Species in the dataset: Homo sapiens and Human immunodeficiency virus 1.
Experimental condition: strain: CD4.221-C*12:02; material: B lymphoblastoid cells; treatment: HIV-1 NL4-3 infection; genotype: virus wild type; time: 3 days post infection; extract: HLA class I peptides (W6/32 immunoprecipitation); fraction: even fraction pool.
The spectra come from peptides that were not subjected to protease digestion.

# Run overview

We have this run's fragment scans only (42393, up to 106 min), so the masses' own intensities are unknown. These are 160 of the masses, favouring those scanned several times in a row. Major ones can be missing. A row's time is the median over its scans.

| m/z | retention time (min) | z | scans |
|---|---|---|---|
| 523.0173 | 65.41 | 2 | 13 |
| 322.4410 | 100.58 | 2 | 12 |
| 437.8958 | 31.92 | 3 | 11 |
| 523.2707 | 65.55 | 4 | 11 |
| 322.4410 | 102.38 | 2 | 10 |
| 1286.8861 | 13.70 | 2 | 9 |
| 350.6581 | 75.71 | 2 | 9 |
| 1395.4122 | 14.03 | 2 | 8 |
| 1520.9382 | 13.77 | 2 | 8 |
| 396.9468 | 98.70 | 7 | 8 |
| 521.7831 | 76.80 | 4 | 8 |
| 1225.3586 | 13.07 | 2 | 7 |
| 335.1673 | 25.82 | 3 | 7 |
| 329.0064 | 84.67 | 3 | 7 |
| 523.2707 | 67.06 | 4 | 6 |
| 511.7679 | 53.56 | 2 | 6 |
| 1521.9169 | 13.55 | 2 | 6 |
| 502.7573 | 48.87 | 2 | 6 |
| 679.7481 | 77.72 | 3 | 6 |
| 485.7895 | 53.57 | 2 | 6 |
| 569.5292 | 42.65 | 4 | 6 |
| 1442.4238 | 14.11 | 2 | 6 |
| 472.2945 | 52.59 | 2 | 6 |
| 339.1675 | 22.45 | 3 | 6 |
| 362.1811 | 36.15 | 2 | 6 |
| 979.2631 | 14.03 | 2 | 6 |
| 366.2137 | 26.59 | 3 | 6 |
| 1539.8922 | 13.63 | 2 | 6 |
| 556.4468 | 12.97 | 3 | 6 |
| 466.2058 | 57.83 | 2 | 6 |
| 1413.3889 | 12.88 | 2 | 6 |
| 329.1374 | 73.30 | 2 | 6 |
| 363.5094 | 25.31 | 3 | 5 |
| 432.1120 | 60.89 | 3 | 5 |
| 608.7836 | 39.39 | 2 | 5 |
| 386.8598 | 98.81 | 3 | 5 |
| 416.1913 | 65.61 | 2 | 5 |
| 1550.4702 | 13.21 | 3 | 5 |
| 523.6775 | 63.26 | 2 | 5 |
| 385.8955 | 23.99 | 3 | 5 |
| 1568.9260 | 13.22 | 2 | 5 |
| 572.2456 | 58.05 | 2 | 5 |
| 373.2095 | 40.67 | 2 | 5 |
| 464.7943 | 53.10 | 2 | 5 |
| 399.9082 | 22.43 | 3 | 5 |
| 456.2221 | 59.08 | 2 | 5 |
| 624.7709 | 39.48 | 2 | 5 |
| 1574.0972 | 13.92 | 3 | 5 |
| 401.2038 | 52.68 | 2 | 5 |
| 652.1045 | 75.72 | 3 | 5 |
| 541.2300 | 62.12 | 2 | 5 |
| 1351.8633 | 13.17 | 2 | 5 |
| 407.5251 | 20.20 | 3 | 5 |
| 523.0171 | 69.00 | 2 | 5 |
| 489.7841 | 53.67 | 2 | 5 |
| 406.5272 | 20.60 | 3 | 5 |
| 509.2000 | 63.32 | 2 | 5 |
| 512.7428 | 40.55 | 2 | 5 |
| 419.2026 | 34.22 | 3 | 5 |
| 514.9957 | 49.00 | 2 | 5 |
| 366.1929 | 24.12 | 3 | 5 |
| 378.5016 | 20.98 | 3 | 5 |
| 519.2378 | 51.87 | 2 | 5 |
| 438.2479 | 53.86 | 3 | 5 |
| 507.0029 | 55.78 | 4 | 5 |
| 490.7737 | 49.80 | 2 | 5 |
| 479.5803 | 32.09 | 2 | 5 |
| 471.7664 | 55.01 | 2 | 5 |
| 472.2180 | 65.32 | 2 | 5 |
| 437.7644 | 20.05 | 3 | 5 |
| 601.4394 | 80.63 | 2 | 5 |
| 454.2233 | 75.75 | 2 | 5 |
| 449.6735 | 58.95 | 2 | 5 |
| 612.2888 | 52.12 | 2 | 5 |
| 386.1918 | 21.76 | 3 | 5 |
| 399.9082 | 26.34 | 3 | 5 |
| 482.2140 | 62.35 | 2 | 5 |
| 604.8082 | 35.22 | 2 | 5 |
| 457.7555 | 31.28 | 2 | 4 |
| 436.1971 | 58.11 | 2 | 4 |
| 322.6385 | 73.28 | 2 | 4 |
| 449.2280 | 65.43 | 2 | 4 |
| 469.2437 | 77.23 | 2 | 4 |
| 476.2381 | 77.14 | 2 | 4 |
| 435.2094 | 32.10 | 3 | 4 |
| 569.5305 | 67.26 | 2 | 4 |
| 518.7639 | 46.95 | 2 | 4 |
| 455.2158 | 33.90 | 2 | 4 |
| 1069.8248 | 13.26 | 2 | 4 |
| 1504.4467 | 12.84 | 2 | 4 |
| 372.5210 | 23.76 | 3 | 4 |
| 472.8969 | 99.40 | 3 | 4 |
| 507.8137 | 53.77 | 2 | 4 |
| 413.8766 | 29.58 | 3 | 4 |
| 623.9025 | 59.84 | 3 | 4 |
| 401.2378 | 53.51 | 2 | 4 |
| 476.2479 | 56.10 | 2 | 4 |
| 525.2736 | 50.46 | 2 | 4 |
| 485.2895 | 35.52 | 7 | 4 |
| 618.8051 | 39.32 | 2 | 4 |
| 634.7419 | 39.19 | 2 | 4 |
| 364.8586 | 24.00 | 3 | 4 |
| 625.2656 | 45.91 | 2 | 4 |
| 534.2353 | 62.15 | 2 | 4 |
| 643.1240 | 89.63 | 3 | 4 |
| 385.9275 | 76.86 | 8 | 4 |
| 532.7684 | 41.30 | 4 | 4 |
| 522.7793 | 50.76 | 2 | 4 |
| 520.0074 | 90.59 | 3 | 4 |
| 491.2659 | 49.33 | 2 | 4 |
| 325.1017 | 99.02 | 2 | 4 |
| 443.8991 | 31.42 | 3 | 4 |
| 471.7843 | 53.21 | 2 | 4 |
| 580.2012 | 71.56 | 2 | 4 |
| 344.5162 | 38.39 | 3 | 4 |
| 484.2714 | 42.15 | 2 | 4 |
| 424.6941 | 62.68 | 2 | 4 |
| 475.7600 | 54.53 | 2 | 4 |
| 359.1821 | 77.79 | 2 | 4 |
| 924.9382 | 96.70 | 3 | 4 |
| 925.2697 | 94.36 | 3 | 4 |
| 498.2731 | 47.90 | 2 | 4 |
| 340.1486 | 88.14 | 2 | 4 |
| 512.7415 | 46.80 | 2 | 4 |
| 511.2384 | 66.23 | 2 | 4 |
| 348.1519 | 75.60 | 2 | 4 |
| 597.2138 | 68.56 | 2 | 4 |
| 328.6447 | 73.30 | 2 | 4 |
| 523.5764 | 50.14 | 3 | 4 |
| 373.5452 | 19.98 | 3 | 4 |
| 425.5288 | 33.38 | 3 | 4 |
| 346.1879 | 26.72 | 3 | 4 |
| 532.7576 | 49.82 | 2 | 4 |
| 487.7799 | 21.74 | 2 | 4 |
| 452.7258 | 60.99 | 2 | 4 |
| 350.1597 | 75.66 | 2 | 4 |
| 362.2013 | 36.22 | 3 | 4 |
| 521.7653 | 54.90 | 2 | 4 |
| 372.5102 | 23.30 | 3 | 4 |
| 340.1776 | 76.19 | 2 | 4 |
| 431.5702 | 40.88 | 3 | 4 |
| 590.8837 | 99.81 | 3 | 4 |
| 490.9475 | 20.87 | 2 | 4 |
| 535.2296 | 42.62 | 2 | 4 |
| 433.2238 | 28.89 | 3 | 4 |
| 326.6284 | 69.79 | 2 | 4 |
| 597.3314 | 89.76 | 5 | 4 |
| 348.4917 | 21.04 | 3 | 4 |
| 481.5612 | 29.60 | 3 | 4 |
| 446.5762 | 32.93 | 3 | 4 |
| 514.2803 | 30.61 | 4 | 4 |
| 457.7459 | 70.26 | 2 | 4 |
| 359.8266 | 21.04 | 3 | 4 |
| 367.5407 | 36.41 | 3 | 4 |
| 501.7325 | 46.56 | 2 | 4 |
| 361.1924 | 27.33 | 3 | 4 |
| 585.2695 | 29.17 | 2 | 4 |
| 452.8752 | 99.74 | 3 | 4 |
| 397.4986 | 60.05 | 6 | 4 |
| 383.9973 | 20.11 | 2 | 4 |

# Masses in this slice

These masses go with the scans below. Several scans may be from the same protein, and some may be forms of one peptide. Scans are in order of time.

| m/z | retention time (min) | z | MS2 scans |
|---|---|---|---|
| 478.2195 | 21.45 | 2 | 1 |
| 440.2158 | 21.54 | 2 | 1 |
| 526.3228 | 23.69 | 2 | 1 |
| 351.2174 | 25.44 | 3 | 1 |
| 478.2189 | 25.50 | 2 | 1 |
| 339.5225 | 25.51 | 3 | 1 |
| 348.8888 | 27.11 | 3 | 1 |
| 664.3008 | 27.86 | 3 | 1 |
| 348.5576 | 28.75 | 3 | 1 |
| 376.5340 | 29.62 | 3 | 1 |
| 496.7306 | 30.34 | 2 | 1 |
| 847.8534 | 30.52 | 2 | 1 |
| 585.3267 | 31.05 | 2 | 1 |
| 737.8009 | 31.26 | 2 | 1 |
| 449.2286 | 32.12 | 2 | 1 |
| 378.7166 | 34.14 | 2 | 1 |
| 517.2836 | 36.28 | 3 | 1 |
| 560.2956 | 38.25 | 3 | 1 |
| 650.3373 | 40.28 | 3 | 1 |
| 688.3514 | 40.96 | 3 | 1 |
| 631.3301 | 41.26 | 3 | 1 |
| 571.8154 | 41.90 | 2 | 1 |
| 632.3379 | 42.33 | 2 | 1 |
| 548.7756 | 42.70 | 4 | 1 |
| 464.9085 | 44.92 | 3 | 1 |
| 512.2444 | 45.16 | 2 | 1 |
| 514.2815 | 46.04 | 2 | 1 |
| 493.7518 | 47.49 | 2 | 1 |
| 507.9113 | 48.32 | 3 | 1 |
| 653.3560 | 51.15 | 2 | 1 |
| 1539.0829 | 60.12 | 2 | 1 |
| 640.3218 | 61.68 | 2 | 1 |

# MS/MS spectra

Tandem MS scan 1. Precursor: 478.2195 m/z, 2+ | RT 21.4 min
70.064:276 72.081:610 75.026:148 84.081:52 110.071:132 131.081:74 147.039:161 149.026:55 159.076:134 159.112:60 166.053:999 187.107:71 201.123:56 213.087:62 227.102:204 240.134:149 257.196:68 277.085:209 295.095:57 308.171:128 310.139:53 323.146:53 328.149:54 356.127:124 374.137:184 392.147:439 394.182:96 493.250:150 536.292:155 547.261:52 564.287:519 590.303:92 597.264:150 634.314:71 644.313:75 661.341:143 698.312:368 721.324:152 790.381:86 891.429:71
Matched peaks: y1 +M[+15.9949] = 166.053, y2 +E = 295.095, y3 +P = 392.147, b3 +VAH = 308.171, b5 +GQ = 493.250, b6 +A = 564.287, b7 +P = 661.341, b8 +E = 790.381, y2-18 = 277.085, y3-64 = 328.149, y3-18 = 374.137, y7-64 = 721.324, b6-17 = 547.261, b7-17 = 644.313, a6 = 536.292, int PE = 227.102, int HGQ = 323.146, int AHGQ = 394.182, imm P = 70.064, imm V = 72.081, imm H = 110.071
Top hit: VAHGQAPEM[+15.9949] (99%)

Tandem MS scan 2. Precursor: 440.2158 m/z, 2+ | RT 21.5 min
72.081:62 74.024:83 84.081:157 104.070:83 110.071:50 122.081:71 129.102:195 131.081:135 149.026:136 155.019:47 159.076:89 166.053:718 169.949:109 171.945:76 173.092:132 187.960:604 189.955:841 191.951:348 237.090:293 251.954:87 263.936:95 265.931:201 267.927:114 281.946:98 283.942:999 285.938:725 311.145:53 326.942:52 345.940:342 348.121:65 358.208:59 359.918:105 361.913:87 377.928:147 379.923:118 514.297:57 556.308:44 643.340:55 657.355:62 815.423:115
Matched peaks: y1 +M[+15.9949] = 166.053, y2 +A = 237.090, b2 +SA = 159.076, b4 +KA = 358.208, b6 +GV = 514.297, b7 +E = 643.340, y2-64 = 173.092, y3-18 = 348.121, y7-64 = 657.355, a2 = 131.081, imm V = 72.081, imm K-17 = 84.081
Top hit: SAKAGVEAM[+15.9949] (90%); ASKNLEAM[+15.9949] (5%)

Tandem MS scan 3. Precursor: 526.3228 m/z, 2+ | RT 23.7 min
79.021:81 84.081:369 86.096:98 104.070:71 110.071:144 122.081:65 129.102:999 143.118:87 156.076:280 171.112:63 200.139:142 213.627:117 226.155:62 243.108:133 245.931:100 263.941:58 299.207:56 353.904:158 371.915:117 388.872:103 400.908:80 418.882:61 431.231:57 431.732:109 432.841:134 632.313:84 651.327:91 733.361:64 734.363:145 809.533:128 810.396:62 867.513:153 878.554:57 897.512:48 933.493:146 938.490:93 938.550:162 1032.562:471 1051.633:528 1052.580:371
Matched peaks: y1 +H = 156.076, y2 +S = 243.108, y7 = 867.513, y8 +A = 938.550, b7 = 809.533, b8-18 = 878.554, parent = 1051.633, imm K-17 = 84.081, imm L/I = 86.096, imm H = 110.071
Top hit: IAKQRIVSH (99%)

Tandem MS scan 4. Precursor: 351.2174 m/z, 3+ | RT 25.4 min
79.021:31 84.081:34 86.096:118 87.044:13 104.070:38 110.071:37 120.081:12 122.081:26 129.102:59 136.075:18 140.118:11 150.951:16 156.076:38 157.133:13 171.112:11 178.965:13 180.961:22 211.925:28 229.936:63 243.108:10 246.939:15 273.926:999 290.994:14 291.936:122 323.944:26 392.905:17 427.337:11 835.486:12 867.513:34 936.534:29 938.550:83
The same neutral mass as scan 3, at another charge, but 2 min later. Shared peaks include scan 3's y1, y2, y7 and y8.
Matched peaks: y1 +H = 156.076, y2 +S = 243.108, y7 = 867.513, y8 +A = 938.550, a2 = 157.133, imm K-17 = 84.081, imm L/I = 86.096, imm H = 110.071
Top hit: IAKQRIVSH (98%)

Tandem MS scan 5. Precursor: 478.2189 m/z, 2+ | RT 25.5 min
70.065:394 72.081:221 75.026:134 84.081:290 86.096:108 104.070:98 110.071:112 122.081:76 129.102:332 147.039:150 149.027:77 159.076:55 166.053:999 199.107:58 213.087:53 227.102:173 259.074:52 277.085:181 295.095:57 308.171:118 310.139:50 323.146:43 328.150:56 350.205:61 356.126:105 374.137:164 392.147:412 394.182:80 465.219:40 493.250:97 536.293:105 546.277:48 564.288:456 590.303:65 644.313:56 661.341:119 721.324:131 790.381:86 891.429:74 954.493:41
The same precursor as scan 1, but 4 min later. Recurring here: that scan's b3, b5, b6, b7, b8, y1, y2 and y3.
Matched peaks: y1 +M[+15.9949] = 166.053, y2 +E = 295.095, y3 +P = 392.147, b3 +VAH = 308.171, b5 +GQ = 493.250, b6 +A = 564.288, b7 +P = 661.341, b8 +E = 790.381, y2-18 = 277.085, y3-64 = 328.150, y3-18 = 374.137, y7-64 = 721.324, b6-18 = 546.277, b7-17 = 644.313, a6 = 536.293, int PE-28 = 199.107, int PE = 227.102, int HGQ = 323.146, int AHGQ = 394.182, imm P = 70.065, imm V = 72.081, imm H = 110.071
Top hit: VAHGQAPEM[+15.9949] (99%)

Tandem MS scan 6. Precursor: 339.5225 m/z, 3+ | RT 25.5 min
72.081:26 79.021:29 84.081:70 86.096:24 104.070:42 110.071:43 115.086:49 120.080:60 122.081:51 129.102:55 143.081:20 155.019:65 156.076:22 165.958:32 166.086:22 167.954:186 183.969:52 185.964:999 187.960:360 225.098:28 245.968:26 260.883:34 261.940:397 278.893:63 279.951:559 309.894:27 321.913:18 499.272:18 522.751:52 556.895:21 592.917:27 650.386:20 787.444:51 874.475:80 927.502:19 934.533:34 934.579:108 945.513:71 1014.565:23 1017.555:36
Matched peaks: y1 +F = 166.086, y5 = 650.386, y6 +H = 787.444, y7 +S = 874.475, y8 +A = 945.513, b2 +AA = 143.081, y8-18 = 927.502, a2 = 115.086, imm V = 72.081, imm K-17 = 84.081, imm H = 110.071, imm F = 120.080
Top hit: AASHKVKEF (90%)

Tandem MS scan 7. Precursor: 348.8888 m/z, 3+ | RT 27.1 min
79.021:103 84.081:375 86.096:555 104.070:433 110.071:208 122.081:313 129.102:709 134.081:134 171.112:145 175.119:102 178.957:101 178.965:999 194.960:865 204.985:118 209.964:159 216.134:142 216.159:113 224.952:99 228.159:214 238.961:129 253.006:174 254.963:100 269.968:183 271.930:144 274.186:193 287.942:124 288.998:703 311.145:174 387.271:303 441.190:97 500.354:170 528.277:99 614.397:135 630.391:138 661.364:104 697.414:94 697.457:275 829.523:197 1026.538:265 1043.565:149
Matched peaks: y1 +R = 175.119, y2 +V = 274.186, y3 +L = 387.271, y4 +I = 500.354, y5 +N = 614.397, y7 +SK = 829.523, b2 +SK = 216.134, b5-17 = 528.277, imm K-17 = 84.081, imm L/I = 86.096
Top hit: SKSKNILVR (99%)

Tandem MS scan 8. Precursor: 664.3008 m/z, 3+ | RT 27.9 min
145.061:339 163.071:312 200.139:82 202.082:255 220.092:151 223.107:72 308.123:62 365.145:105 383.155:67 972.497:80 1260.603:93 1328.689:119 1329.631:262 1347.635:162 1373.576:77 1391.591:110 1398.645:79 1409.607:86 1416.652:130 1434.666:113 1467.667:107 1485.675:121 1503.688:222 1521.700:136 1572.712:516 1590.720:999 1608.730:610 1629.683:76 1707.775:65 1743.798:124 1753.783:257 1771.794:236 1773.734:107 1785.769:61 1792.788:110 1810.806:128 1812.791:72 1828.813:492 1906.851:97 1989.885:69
Matched peaks: y2 +SG = 163.071, y3 +G = 220.092, y4 +Y = 383.155, b2 +AK = 200.139, b9 = 972.497, b13 = 1260.603, b14 +S = 1347.635, b15 +S = 1434.666, b16 +S = 1521.700, b17 +S = 1608.730, b18 +Y = 1771.794, b19 +G = 1828.813, y2-18 = 145.061, y3-18 = 202.082, y4-18 = 365.145, y19-18 = 1773.734, b14-18 = 1329.631, b15-18 = 1416.652, b16-18 = 1503.688, b17-18 = 1590.720, b18-18 = 1753.783, b19-18 = 1810.806, a18 = 1743.798, int SYG = 308.123
Top hit: AKPRNQGGYGGSSSSSSYGSG (90%)

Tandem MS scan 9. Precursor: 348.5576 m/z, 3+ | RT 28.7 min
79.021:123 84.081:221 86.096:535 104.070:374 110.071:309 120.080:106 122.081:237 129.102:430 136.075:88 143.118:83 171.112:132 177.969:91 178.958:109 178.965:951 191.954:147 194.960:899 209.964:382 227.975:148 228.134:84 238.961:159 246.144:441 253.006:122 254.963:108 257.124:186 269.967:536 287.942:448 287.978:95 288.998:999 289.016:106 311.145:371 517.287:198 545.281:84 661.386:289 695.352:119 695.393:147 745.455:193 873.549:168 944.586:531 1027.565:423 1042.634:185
Matched peaks: y6 = 745.455, y7 +K = 873.549, y8 +A = 944.586, b2 +VA = 171.112, a2 = 143.118, imm K-17 = 84.081, imm L/I = 86.096
Top hit: VAKSKLREL (70%)

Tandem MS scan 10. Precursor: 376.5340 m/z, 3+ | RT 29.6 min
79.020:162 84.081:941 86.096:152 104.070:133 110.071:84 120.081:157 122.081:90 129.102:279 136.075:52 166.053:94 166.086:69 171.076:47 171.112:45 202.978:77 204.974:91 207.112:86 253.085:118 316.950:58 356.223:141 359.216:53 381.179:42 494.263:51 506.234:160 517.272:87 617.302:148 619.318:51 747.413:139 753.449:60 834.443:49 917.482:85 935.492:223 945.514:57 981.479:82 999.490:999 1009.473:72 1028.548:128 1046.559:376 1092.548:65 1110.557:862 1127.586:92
Matched peaks: y1 +M[+15.9949] = 166.053, y2 +S = 253.085, y3 +K = 381.179, y4 +I = 494.263, y8 = 999.490, b6 = 747.413, y8-64 = 935.492, y8-18 = 981.479, b5-17 = 617.302, b8-17 = 945.514, parent = 1127.586, int SRFD = 506.234, imm K-17 = 84.081, imm L/I = 86.096, imm F = 120.081
Top hit: KSRFDIKSM[+15.9949] (99%)

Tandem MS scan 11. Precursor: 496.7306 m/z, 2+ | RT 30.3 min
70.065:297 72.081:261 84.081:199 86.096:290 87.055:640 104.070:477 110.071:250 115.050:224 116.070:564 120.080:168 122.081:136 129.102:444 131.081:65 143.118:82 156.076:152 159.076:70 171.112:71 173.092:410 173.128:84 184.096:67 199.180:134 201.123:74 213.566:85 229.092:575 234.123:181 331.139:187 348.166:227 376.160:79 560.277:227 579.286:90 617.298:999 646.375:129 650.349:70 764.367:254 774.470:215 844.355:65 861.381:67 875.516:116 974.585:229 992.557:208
Matched peaks: y1 +P = 116.070, y2 +G = 173.092, y6 = 560.277, y7 +G = 617.298, y8 +F = 764.367, b2 +GG = 115.050, b3 +N = 229.092, b4 +F = 376.160, y9-17 = 861.381, a2 = 87.055, a4 = 348.166, imm P = 70.065, imm F = 120.080
Top hit: GGNFGGRSSGP (95%)

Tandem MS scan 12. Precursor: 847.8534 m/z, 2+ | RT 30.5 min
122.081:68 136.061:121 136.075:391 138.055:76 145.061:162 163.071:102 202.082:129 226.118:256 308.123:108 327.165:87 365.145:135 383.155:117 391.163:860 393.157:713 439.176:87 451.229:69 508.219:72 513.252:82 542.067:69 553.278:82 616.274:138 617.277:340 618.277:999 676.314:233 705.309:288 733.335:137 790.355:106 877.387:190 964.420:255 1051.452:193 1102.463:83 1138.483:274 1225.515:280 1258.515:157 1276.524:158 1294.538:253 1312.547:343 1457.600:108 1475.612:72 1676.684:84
Against scan 8, this peptide measures about 296.19 Da lighter. Shared peaks include scan 8's y2 and y4. Moved by the same mass: scan 8's b9 to 676.314 (b6 here), b13 to 964.420 (b10 here), b14 to 1051.452 (b11 here), b15 to 1138.483 (b12 here), b16 to 1225.515 (b13 here).
Matched peaks: y2 +SG = 163.071, y4 +YG = 383.155, b5 = 513.252, b6 +Y = 676.314, b7 +G = 733.335, b8 +G = 790.355, b9 +S = 877.387, b10 +S = 964.420, b11 +S = 1051.452, b12 +S = 1138.483, b13 +S = 1225.515, b14 +S = 1312.547, b15 +Y = 1475.612, y2-18 = 145.061, y3-18 = 202.082, y4-18 = 365.145, b14-18 = 1294.538, b15-18 = 1457.600, int SYG = 308.123, imm Y = 136.075
Top hit: RNQGGYGGSSSSSSYGSG (99%)

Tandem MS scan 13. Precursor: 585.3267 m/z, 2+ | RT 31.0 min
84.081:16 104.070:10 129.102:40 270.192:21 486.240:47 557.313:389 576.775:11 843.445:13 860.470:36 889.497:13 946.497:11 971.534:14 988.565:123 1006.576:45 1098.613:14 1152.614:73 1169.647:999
Matched peaks: b7 = 860.470, b8 +K = 988.565, b7-17 = 843.445, b8-17 = 971.534, parent = 1169.647, imm K-17 = 84.081
Top hit: RARYLAEKY (90%)

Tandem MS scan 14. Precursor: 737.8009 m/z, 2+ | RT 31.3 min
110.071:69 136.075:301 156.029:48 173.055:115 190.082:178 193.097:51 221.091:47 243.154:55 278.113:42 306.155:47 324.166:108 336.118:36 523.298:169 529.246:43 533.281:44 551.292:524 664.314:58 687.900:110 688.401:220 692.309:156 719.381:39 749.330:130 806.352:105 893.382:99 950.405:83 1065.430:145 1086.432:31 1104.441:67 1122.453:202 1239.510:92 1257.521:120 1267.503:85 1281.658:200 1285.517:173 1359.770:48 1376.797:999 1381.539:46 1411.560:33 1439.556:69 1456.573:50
Matched peaks: y2 +NG = 190.082, b7 = 529.246, b8 +Y = 692.309, b9 +G = 749.330, b10 +G = 806.352, b11 +S = 893.382, b12 +G = 950.405, b13 +D = 1065.430, b14 +G = 1122.453, b15 +Y = 1285.517, y2-17 = 173.055, y3-17 = 336.118, b14-18 = 1104.441, b15-18 = 1267.503, b16-18 = 1381.539, a8 = 664.314, a15 = 1257.521, int GGY = 278.113, imm Y = 136.075
Top hit: GSRGGGGYGGSGDGYNG (99%)

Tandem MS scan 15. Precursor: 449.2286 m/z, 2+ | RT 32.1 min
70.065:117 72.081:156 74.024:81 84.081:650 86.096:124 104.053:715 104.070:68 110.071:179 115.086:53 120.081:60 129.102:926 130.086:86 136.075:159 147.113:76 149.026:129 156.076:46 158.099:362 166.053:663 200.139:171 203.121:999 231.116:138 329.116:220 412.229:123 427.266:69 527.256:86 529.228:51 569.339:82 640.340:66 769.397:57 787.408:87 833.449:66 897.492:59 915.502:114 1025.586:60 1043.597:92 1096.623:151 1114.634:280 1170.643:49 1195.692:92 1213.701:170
Matched peaks: y1 +M[+15.9949] = 166.053, y2 +Y = 329.116, b5 = 427.266, b7 +AA = 569.339, a2 = 115.086, imm V = 72.081, imm K-17 = 84.081, imm M = 104.053, imm Y = 136.075
Top hit: AAKGVAAYM[+15.9949] (90%)

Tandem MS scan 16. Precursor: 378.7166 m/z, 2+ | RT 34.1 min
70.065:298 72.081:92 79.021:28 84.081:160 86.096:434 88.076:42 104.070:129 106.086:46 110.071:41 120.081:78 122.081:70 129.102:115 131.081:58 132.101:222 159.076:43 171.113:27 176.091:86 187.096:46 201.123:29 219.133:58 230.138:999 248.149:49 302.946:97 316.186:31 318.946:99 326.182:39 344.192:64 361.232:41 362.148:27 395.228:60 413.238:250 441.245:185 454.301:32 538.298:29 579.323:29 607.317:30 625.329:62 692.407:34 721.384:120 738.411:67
Matched peaks: y1 +I = 132.101, y2 +S = 219.133, y3 +P = 316.186, y4 +P = 413.238, b4 = 344.192, b5 +P = 441.245, b6 +P = 538.298, b7 +S = 625.329, y2-18 = 201.123, y4-18 = 395.228, b4-18 = 326.182, b7-18 = 607.317, imm P = 70.065, imm K-17 = 84.081, imm L/I = 86.096
Top hit: KAGSPPSI (65%); KSQPPSI (15%)

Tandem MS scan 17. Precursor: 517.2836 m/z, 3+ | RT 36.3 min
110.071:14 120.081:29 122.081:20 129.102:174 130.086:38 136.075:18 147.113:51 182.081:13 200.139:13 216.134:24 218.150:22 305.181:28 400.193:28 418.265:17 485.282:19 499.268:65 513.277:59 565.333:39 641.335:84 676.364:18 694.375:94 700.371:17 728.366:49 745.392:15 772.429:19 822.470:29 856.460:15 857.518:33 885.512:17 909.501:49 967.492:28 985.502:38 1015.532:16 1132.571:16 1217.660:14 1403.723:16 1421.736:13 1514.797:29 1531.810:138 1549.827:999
Matched peaks: y1 +K = 147.113, y2 +A = 218.150, y3 +S = 305.181, y4 +L = 418.265, y5 +F = 565.333, y6 +E = 694.375, y7 +K = 822.470, y8 +S = 909.501, b3 +NRE = 400.193, b4 +L = 513.277, b5 +Q = 641.335, b6 +S = 728.366, b7 +K = 856.460, b8 +E = 985.502, b9 +F = 1132.571, b12 +LSA = 1403.723, y1-18 = 129.102, y1-17 = 130.086, y2-18 = 200.139, y6-18 = 676.364, b8-18 = 967.492, a4 = 485.282, a6 = 700.371, parent = 1549.827, imm F = 120.081
Top hit: NRELQSKEFLSAK (99%)

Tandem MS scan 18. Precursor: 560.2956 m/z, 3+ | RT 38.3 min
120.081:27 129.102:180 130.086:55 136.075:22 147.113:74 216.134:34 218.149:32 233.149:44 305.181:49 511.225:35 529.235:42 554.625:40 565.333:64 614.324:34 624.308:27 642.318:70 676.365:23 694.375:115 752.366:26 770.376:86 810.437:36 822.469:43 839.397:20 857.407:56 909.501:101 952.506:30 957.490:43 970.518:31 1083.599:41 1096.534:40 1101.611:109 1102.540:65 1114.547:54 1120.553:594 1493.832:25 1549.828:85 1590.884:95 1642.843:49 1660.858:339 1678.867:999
Relative to scan 17, the neutral mass is about 129.04 Da heavier. Recurring here: that scan's y1, y2, y3, y5, y6, y7 and y8. Moved by the same mass: scan 17's b3 to 529.235 (b4 here), b4 to 642.318 (b5 here), b5 to 770.376 (b6 here), b6 to 857.407 (b7 here), b8 to 1114.547 (b9 here).
Matched peaks: y1 +K = 147.113, y2 +A = 218.149, y3 +S = 305.181, y5 +FL = 565.333, y6 +E = 694.375, y7 +K = 822.469, y8 +S = 909.501, y13 = 1549.828, b4 = 529.235, b5 +L = 642.318, b6 +Q = 770.376, b7 +S = 857.407, b9 +KE = 1114.547, y1-18 = 129.102, y1-17 = 130.086, y6-18 = 676.365, b4-18 = 511.225, b5-18 = 624.308, b6-18 = 752.366, b7-18 = 839.397, b9-18 = 1096.534, a5 = 614.324, parent = 1678.867, imm F = 120.081
Top hit: ENRELQSKEFLSAK (99%)

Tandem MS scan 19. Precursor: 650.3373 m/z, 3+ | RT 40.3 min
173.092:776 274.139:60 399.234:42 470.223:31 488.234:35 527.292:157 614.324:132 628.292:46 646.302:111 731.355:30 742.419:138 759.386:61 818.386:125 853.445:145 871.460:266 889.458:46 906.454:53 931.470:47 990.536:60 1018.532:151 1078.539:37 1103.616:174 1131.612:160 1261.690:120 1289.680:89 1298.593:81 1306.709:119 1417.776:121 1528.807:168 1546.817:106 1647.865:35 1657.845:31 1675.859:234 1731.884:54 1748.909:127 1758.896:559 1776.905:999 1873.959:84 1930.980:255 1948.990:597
Matched peaks: y2 +PG = 173.092, y3 +T = 274.139, y7 = 731.355, y8 +S = 818.386, y9 +L = 931.470, y10 +F = 1078.539, b3 +REL = 399.234, b4 +Q = 527.292, b5 +S = 614.324, b6 +K = 742.419, b7 +E = 871.460, b8 +F = 1018.532, b9 +L = 1131.612, b11 +SA = 1289.680, b12 +K = 1417.776, b13 +E = 1546.817, b14 +E = 1675.859, b15 +T = 1776.905, b16 +P = 1873.959, b7-18 = 853.445, b13-18 = 1528.807, b14-18 = 1657.845, b15-18 = 1758.896, a8 = 990.536, a9 = 1103.616, a11 = 1261.690, a14 = 1647.865, a15 = 1748.909, parent = 1948.990, int KEET = 488.234
Top hit: RELQSKEFLSAKEETPG (99%)

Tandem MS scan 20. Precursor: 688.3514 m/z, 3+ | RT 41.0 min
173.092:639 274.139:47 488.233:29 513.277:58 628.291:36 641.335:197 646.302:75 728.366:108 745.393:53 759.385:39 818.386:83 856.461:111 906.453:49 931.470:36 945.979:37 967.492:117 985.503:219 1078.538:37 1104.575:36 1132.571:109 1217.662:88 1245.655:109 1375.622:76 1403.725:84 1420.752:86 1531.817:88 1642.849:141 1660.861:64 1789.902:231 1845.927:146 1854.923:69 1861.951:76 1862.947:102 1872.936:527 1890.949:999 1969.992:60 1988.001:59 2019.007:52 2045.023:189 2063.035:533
Relative to scan 19, the neutral mass is about 114.04 Da heavier. Recurring here: scan 19's y2, y3, y8, y9 and y10. Moved by the same mass: scan 19's b3 to 513.277 (b4 here), b4 to 641.335 (b5 here), b5 to 728.366 (b6 here), b6 to 856.461 (b7 here), b7 to 985.503 (b8 here).
Matched peaks: y2 +PG = 173.092, y3 +T = 274.139, y8 = 818.386, y9 +L = 931.470, y10 +F = 1078.538, b4 = 513.277, b5 +Q = 641.335, b6 +S = 728.366, b7 +K = 856.461, b8 +E = 985.503, b9 +F = 1132.571, b10 +L = 1245.655, b12 +SA = 1403.725, b13 +K = 1531.817, b14 +E = 1660.861, b15 +E = 1789.902, b16 +T = 1890.949, b16^2+ = 945.979, b17 +P = 1988.001, b8-18 = 967.492, b14-18 = 1642.849, b16-18 = 1872.936, b17-18 = 1969.992, a9 = 1104.575, a10 = 1217.662, a16 = 1862.947, parent = 2063.035, int KEET = 488.233
Top hit: NRELQSKEFLSAKEETPG (99%)

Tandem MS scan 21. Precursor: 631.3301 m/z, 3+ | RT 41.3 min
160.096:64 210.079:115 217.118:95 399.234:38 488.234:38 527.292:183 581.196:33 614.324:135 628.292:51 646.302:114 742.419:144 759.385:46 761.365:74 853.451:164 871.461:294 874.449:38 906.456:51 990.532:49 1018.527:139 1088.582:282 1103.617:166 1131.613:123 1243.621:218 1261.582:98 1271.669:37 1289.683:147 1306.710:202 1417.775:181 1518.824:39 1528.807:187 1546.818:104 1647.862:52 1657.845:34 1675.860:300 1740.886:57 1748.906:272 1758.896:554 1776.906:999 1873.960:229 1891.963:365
Relative to scan 19, the neutral mass is about 57.02 Da lighter. Shared peaks include scan 19's b7, b8, b9, b11, b12, b13, b14 and b15. Shifted by that mass: scan 19's y3 to 217.118 (y2 here), y8 to 761.365 (y7 here), y9 to 874.449 (y8 here).
Matched peaks: y2 +TP = 217.118, y7 = 761.365, y8 +L = 874.449, b3 +REL = 399.234, b4 +Q = 527.292, b5 +S = 614.324, b6 +K = 742.419, b7 +E = 871.461, b8 +F = 1018.527, b9 +L = 1131.613, b11 +SA = 1289.683, b12 +K = 1417.775, b13 +E = 1546.818, b14 +E = 1675.860, b15 +T = 1776.906, b7-18 = 853.451, b11-18 = 1271.669, b13-18 = 1528.807, b14-18 = 1657.845, b15-18 = 1758.896, a8 = 990.532, a9 = 1103.617, a13 = 1518.824, a14 = 1647.862, a15 = 1748.906, parent = 1891.963, int KEET = 488.234
Top hit: RELQSKEFLSAKEETP (99%)

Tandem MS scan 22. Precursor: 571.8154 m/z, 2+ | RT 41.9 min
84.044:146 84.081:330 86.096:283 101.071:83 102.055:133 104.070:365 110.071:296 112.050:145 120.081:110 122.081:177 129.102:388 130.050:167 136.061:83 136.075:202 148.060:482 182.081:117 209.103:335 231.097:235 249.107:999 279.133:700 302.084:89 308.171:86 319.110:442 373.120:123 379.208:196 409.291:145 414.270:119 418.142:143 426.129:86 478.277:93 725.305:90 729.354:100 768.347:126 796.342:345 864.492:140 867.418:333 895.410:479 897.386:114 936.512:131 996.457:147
Matched peaks: y1 +Y = 182.081, y2 +P = 279.133, y6 = 729.354, b4 = 414.270, b8 = 864.492, imm Q-17 = 84.044, imm K-17 = 84.081, imm L/I = 86.096, imm Q = 101.071, imm Y = 136.075
Top hit: KAITPPQQPY (90%)

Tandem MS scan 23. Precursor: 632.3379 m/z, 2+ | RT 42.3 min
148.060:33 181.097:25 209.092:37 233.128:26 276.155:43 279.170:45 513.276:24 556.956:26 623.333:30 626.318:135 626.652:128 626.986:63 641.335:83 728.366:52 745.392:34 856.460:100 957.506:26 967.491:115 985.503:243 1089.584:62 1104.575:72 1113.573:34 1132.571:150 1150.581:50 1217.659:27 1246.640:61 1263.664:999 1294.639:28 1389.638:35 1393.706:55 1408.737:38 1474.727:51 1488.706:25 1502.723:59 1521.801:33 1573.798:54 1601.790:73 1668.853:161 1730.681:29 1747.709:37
Compared with scan 17, the neutral mass is about 286.17 Da lighter. The peaks in common include scan 17's b4, b5, b6, b7, b8 and b9. Shifted by that mass: that scan's y5 to 279.170 (y2 here), y8 to 623.333 (y5 here).
Matched peaks: y2 +FL = 279.170, y5 +SKE = 623.333, b4 = 513.276, b5 +Q = 641.335, b6 +S = 728.366, b7 +K = 856.460, b8 +E = 985.503, b9 +F = 1132.571, b8-18 = 967.491, a8 = 957.506, a9 = 1104.575, parent = 1263.664
Top hit: NRELQSKEFL (99%)

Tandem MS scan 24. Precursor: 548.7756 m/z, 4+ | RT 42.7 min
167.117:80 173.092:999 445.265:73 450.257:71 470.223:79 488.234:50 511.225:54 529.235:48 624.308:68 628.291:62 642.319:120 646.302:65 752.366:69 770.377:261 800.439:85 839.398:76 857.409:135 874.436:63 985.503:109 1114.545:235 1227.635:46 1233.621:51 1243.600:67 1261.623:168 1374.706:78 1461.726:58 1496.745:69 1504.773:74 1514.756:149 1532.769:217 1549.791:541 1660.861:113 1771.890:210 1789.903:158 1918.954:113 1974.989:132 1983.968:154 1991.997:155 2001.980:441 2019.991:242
Compared with scan 20, the neutral mass is about 129.04 Da heavier. Recurring here: scan 20's y2. Shifted by that mass: that scan's b4 to 642.319 (b5 here), b5 to 770.377 (b6 here), b6 to 857.409 (b7 here), b7 to 985.503 (b8 here), b8 to 1114.545 (b9 here).
Matched peaks: y2 +PG = 173.092, b4 = 529.235, b5 +L = 642.319, b6 +Q = 770.377, b7 +S = 857.409, b8 +K = 985.503, b9 +E = 1114.545, b10 +F = 1261.623, b11 +L = 1374.706, b12 +S = 1461.726, b13 +A = 1532.769, b14 +K = 1660.861, b15 +E = 1789.903, b16 +E = 1918.954, b17 +T = 2019.991, b4-18 = 511.225, b5-18 = 624.308, b6-18 = 752.366, b7-18 = 839.398, b10-18 = 1243.600, b13-18 = 1514.756, b15-18 = 1771.890, b17-18 = 2001.980, a10 = 1233.621, a13 = 1504.773, a17 = 1991.997, int KEET = 488.234
Top hit: ENRELQSKEFLSAKEETPG (99%)

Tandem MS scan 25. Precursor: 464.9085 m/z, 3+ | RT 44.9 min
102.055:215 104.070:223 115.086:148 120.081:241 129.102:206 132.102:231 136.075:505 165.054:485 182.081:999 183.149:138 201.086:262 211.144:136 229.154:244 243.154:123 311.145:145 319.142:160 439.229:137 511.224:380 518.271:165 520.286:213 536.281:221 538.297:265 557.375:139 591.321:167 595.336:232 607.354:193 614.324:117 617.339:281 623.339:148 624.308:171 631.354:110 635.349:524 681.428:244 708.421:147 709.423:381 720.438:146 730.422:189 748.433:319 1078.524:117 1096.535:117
Matched peaks: y1 +L = 132.102, y5 = 623.339, b4-18 = 511.224, b5-18 = 624.308, b9-18 = 1096.535, a1 = 102.055, imm F = 120.081
Top hit: ENRELQSKEFL (60%)

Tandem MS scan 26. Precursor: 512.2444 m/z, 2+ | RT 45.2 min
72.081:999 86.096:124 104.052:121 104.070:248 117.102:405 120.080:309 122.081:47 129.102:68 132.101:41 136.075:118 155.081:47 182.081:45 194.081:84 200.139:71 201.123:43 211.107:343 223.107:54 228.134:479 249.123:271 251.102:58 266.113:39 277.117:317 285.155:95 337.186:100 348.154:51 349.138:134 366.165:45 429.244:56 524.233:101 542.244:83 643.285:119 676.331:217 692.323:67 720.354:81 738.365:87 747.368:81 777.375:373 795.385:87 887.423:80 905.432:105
Matched peaks: -
Top hit: unidentified

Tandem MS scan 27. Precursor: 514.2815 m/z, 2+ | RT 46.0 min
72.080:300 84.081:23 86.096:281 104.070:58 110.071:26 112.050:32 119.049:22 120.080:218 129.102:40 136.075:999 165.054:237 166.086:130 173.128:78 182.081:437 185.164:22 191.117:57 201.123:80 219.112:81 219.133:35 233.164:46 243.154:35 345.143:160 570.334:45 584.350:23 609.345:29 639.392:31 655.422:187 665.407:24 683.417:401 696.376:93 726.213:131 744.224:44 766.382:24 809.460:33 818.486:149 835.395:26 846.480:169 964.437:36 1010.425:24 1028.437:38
Matched peaks: y1 +Y = 182.081, y2 +Y = 345.143, b6 = 570.334, b7 +L = 683.417, b8 +Y = 846.480, b7-18 = 665.407, a7 = 655.422, a8 = 818.486, imm V = 72.080, imm L/I = 86.096, imm Y = 136.075
Top hit: VVRGGTLYY (90%)

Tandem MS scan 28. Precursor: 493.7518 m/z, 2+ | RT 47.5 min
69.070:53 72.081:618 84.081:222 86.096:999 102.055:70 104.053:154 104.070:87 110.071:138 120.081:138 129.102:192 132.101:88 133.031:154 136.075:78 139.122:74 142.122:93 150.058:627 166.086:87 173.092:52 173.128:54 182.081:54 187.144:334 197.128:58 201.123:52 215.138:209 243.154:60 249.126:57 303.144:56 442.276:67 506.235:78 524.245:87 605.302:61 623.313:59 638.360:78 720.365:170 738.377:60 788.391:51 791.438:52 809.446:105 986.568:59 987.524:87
Matched peaks: y1 +M = 150.058, y2 +V = 249.126, b2 +IT = 215.138, b7 = 738.377, b2-18 = 197.128, b7-18 = 720.365, a2 = 187.144, int TV-28 = 173.128, int TV = 201.123, imm V = 72.081, imm L/I = 86.096, imm E = 102.055, imm M = 104.053, imm H = 110.071
Top hit: ITVGHETVM (90%)

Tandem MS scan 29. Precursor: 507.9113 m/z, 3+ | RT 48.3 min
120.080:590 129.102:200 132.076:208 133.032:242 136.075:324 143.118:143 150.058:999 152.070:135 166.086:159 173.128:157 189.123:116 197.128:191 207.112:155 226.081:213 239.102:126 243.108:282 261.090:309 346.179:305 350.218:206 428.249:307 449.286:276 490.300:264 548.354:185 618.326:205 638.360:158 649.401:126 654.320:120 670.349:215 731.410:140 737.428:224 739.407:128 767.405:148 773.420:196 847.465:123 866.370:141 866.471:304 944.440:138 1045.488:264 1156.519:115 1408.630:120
Matched peaks: y2 +SH = 243.108, y8 = 944.440, y9 +T = 1045.488, y12 +SFE = 1408.630, y10-18 = 1156.519, a2 = 173.128, imm F = 120.080
Top hit: LSFETTDESLRSH (90%)

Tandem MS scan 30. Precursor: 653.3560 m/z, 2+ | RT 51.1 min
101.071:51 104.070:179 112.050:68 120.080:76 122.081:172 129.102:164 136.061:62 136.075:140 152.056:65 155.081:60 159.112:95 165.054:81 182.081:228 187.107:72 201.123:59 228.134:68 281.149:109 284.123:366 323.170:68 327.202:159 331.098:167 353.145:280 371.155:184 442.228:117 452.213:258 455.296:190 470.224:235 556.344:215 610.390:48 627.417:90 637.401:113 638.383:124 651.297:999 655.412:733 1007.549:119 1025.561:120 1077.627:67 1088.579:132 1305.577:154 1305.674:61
Matched peaks: y1 +Y = 182.081, y2 +V = 281.149, y6 = 651.297, b2 +VT = 201.123, b5 +KNL = 556.344, b6 +V = 655.412, b10 = 1025.561, b6-18 = 637.401, b6-17 = 638.383, b10-18 = 1007.549, a6 = 627.417, int PG = 155.081, int SV-28 = 159.112, int SV = 187.107, int NL = 228.134, int PGE = 284.123, int NLV = 327.202, int PGES = 371.155, int KNLV = 455.296, int PGESV = 470.224, imm Y = 136.075
Top hit: VTKNLVPGESVY (90%)

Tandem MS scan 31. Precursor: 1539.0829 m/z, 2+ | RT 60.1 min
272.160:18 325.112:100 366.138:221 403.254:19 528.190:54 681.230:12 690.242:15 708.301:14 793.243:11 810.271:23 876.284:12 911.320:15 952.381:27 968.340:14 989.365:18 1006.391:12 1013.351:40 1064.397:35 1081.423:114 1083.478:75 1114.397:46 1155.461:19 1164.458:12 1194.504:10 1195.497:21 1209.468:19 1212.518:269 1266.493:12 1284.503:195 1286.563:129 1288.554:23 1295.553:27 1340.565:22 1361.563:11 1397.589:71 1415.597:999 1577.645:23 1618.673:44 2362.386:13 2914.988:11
Matched peaks: -
Top hit: unknown

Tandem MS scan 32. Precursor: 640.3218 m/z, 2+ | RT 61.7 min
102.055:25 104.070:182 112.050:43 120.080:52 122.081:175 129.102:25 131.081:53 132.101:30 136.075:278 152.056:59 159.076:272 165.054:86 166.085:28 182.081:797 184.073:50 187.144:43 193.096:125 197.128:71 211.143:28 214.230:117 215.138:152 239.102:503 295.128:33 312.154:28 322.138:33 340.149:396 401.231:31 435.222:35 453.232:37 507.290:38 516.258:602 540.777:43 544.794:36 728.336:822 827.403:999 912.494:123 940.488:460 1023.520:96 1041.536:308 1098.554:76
Matched peaks: y1 +Y = 182.081, y2 +G = 239.102, y3 +T = 340.149, y4 +I = 453.232, b3 +RIM = 401.231, b4 +D = 516.258, b6 +PD = 728.336, b7 +V = 827.403, b8 +I = 940.488, b9 +T = 1041.536, b10 +G = 1098.554, y3-18 = 322.138, y4-18 = 435.222, b9-18 = 1023.520, b10-18^2+ = 540.777, a8 = 912.494, int TG-28 = 131.081, int TG = 159.076, int IT-28 = 187.144, int IT-18 = 197.128, int IT = 215.138, int PDV = 312.154, imm Y = 136.075
Top hit: RIMDPDVITGY (99%)

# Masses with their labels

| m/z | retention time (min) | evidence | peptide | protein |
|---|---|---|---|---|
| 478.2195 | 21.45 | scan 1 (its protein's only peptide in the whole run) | VAHGQAPEM[+15.9949] | KNOP1 (rests on one peptide) |
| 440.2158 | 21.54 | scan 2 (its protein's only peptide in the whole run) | SAKAGVEAM[+15.9949] | DECR1 (rests on one peptide) |
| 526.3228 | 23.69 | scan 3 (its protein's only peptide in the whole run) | IAKQRIVSH | GMIP (rests on one peptide) |
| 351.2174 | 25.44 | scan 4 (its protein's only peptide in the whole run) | IAKQRIVSH | GMIP (rests on one peptide) |
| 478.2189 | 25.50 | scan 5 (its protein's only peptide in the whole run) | VAHGQAPEM[+15.9949] | KNOP1 (rests on one peptide) |
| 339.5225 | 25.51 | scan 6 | AASHKVKEF | PPP2R1A |
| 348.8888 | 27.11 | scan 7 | SKSKNILVR | MRPL33 |
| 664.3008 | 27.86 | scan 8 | AKPRNQGGYGGSSSSSSYGSG | HNRNPA1 (or a close relative) |
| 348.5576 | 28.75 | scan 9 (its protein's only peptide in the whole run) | VAKSKLREL (uncertain) | RRBP1, if the peptide is right (rests on one peptide) |
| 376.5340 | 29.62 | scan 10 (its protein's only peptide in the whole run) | KSRFDIKSM[+15.9949] | UBA2 (rests on one peptide) |
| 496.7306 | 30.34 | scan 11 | GGNFGGRSSGP | HNRNPA1 (or a close relative) |
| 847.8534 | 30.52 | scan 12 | RNQGGYGGSSSSSSYGSG | HNRNPA1 (or a close relative) |
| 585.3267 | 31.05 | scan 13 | RARYLAEKY | EEF2 |
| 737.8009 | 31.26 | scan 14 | GSRGGGGYGGSGDGYNG | HNRNPA1 (or a close relative) |
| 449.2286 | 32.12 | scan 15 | AAKGVAAYM[+15.9949] | POLD1 |
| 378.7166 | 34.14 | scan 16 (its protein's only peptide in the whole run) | KAGSPPSI (uncertain) | ELF1, if the peptide is right (rests on one peptide) |
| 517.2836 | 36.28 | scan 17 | NRELQSKEFLSAK | SLC43A3 |
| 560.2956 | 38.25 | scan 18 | ENRELQSKEFLSAK | SLC43A3 |
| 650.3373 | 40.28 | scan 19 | RELQSKEFLSAKEETPG | SLC43A3 |
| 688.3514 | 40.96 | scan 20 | NRELQSKEFLSAKEETPG | SLC43A3 |
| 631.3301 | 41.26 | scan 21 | RELQSKEFLSAKEETP | SLC43A3 |
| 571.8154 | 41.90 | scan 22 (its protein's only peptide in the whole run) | KAITPPQQPY | CDK12 (rests on one peptide) |
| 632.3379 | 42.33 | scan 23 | NRELQSKEFL | SLC43A3 |
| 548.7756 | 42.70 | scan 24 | ENRELQSKEFLSAKEETPG | SLC43A3 |
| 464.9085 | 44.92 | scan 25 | ENRELQSKEFL (uncertain) | SLC43A3, if the peptide is right |
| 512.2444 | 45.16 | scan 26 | no label | - |
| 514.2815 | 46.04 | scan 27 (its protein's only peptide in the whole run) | VVRGGTLYY | ZBTB11 (rests on one peptide) |
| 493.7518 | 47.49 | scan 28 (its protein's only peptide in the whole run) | ITVGHETVM | EEFSEC (rests on one peptide) |
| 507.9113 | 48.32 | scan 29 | LSFETTDESLRSH | HNRNPA1 (or a close relative) |
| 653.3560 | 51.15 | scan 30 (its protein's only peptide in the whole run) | VTKNLVPGESVY | FBL (rests on one peptide) |
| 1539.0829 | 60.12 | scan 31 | no label | - |
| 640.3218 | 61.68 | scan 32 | RIMDPDVITGY | POLD1 |

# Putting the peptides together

- Scans 8, 11, 12, 14 and 29: 5 peptides of Heterogeneous nuclear ribonucleoprotein A1 (HNRNPA1, P09651). These scans cover residues 21-33, 230-246, 330-340 and 349-369 of its 372 residues. Each could also come from a close relative.
- Scans 15 and 32: 2 peptides of DNA polymerase delta catalytic subunit (POLD1, P28340). These scans cover residues 386-396 and 929-937 of its 1107 residues.
- Scans 17, 18, 19, 20, 21, 23 and 24: 7 peptides of Equilibrative nucleobase transporter 1 (SLC43A3, Q8NBI5). These scans cover residues 242-260 of its 491 residues. Scan 25 may belong here too.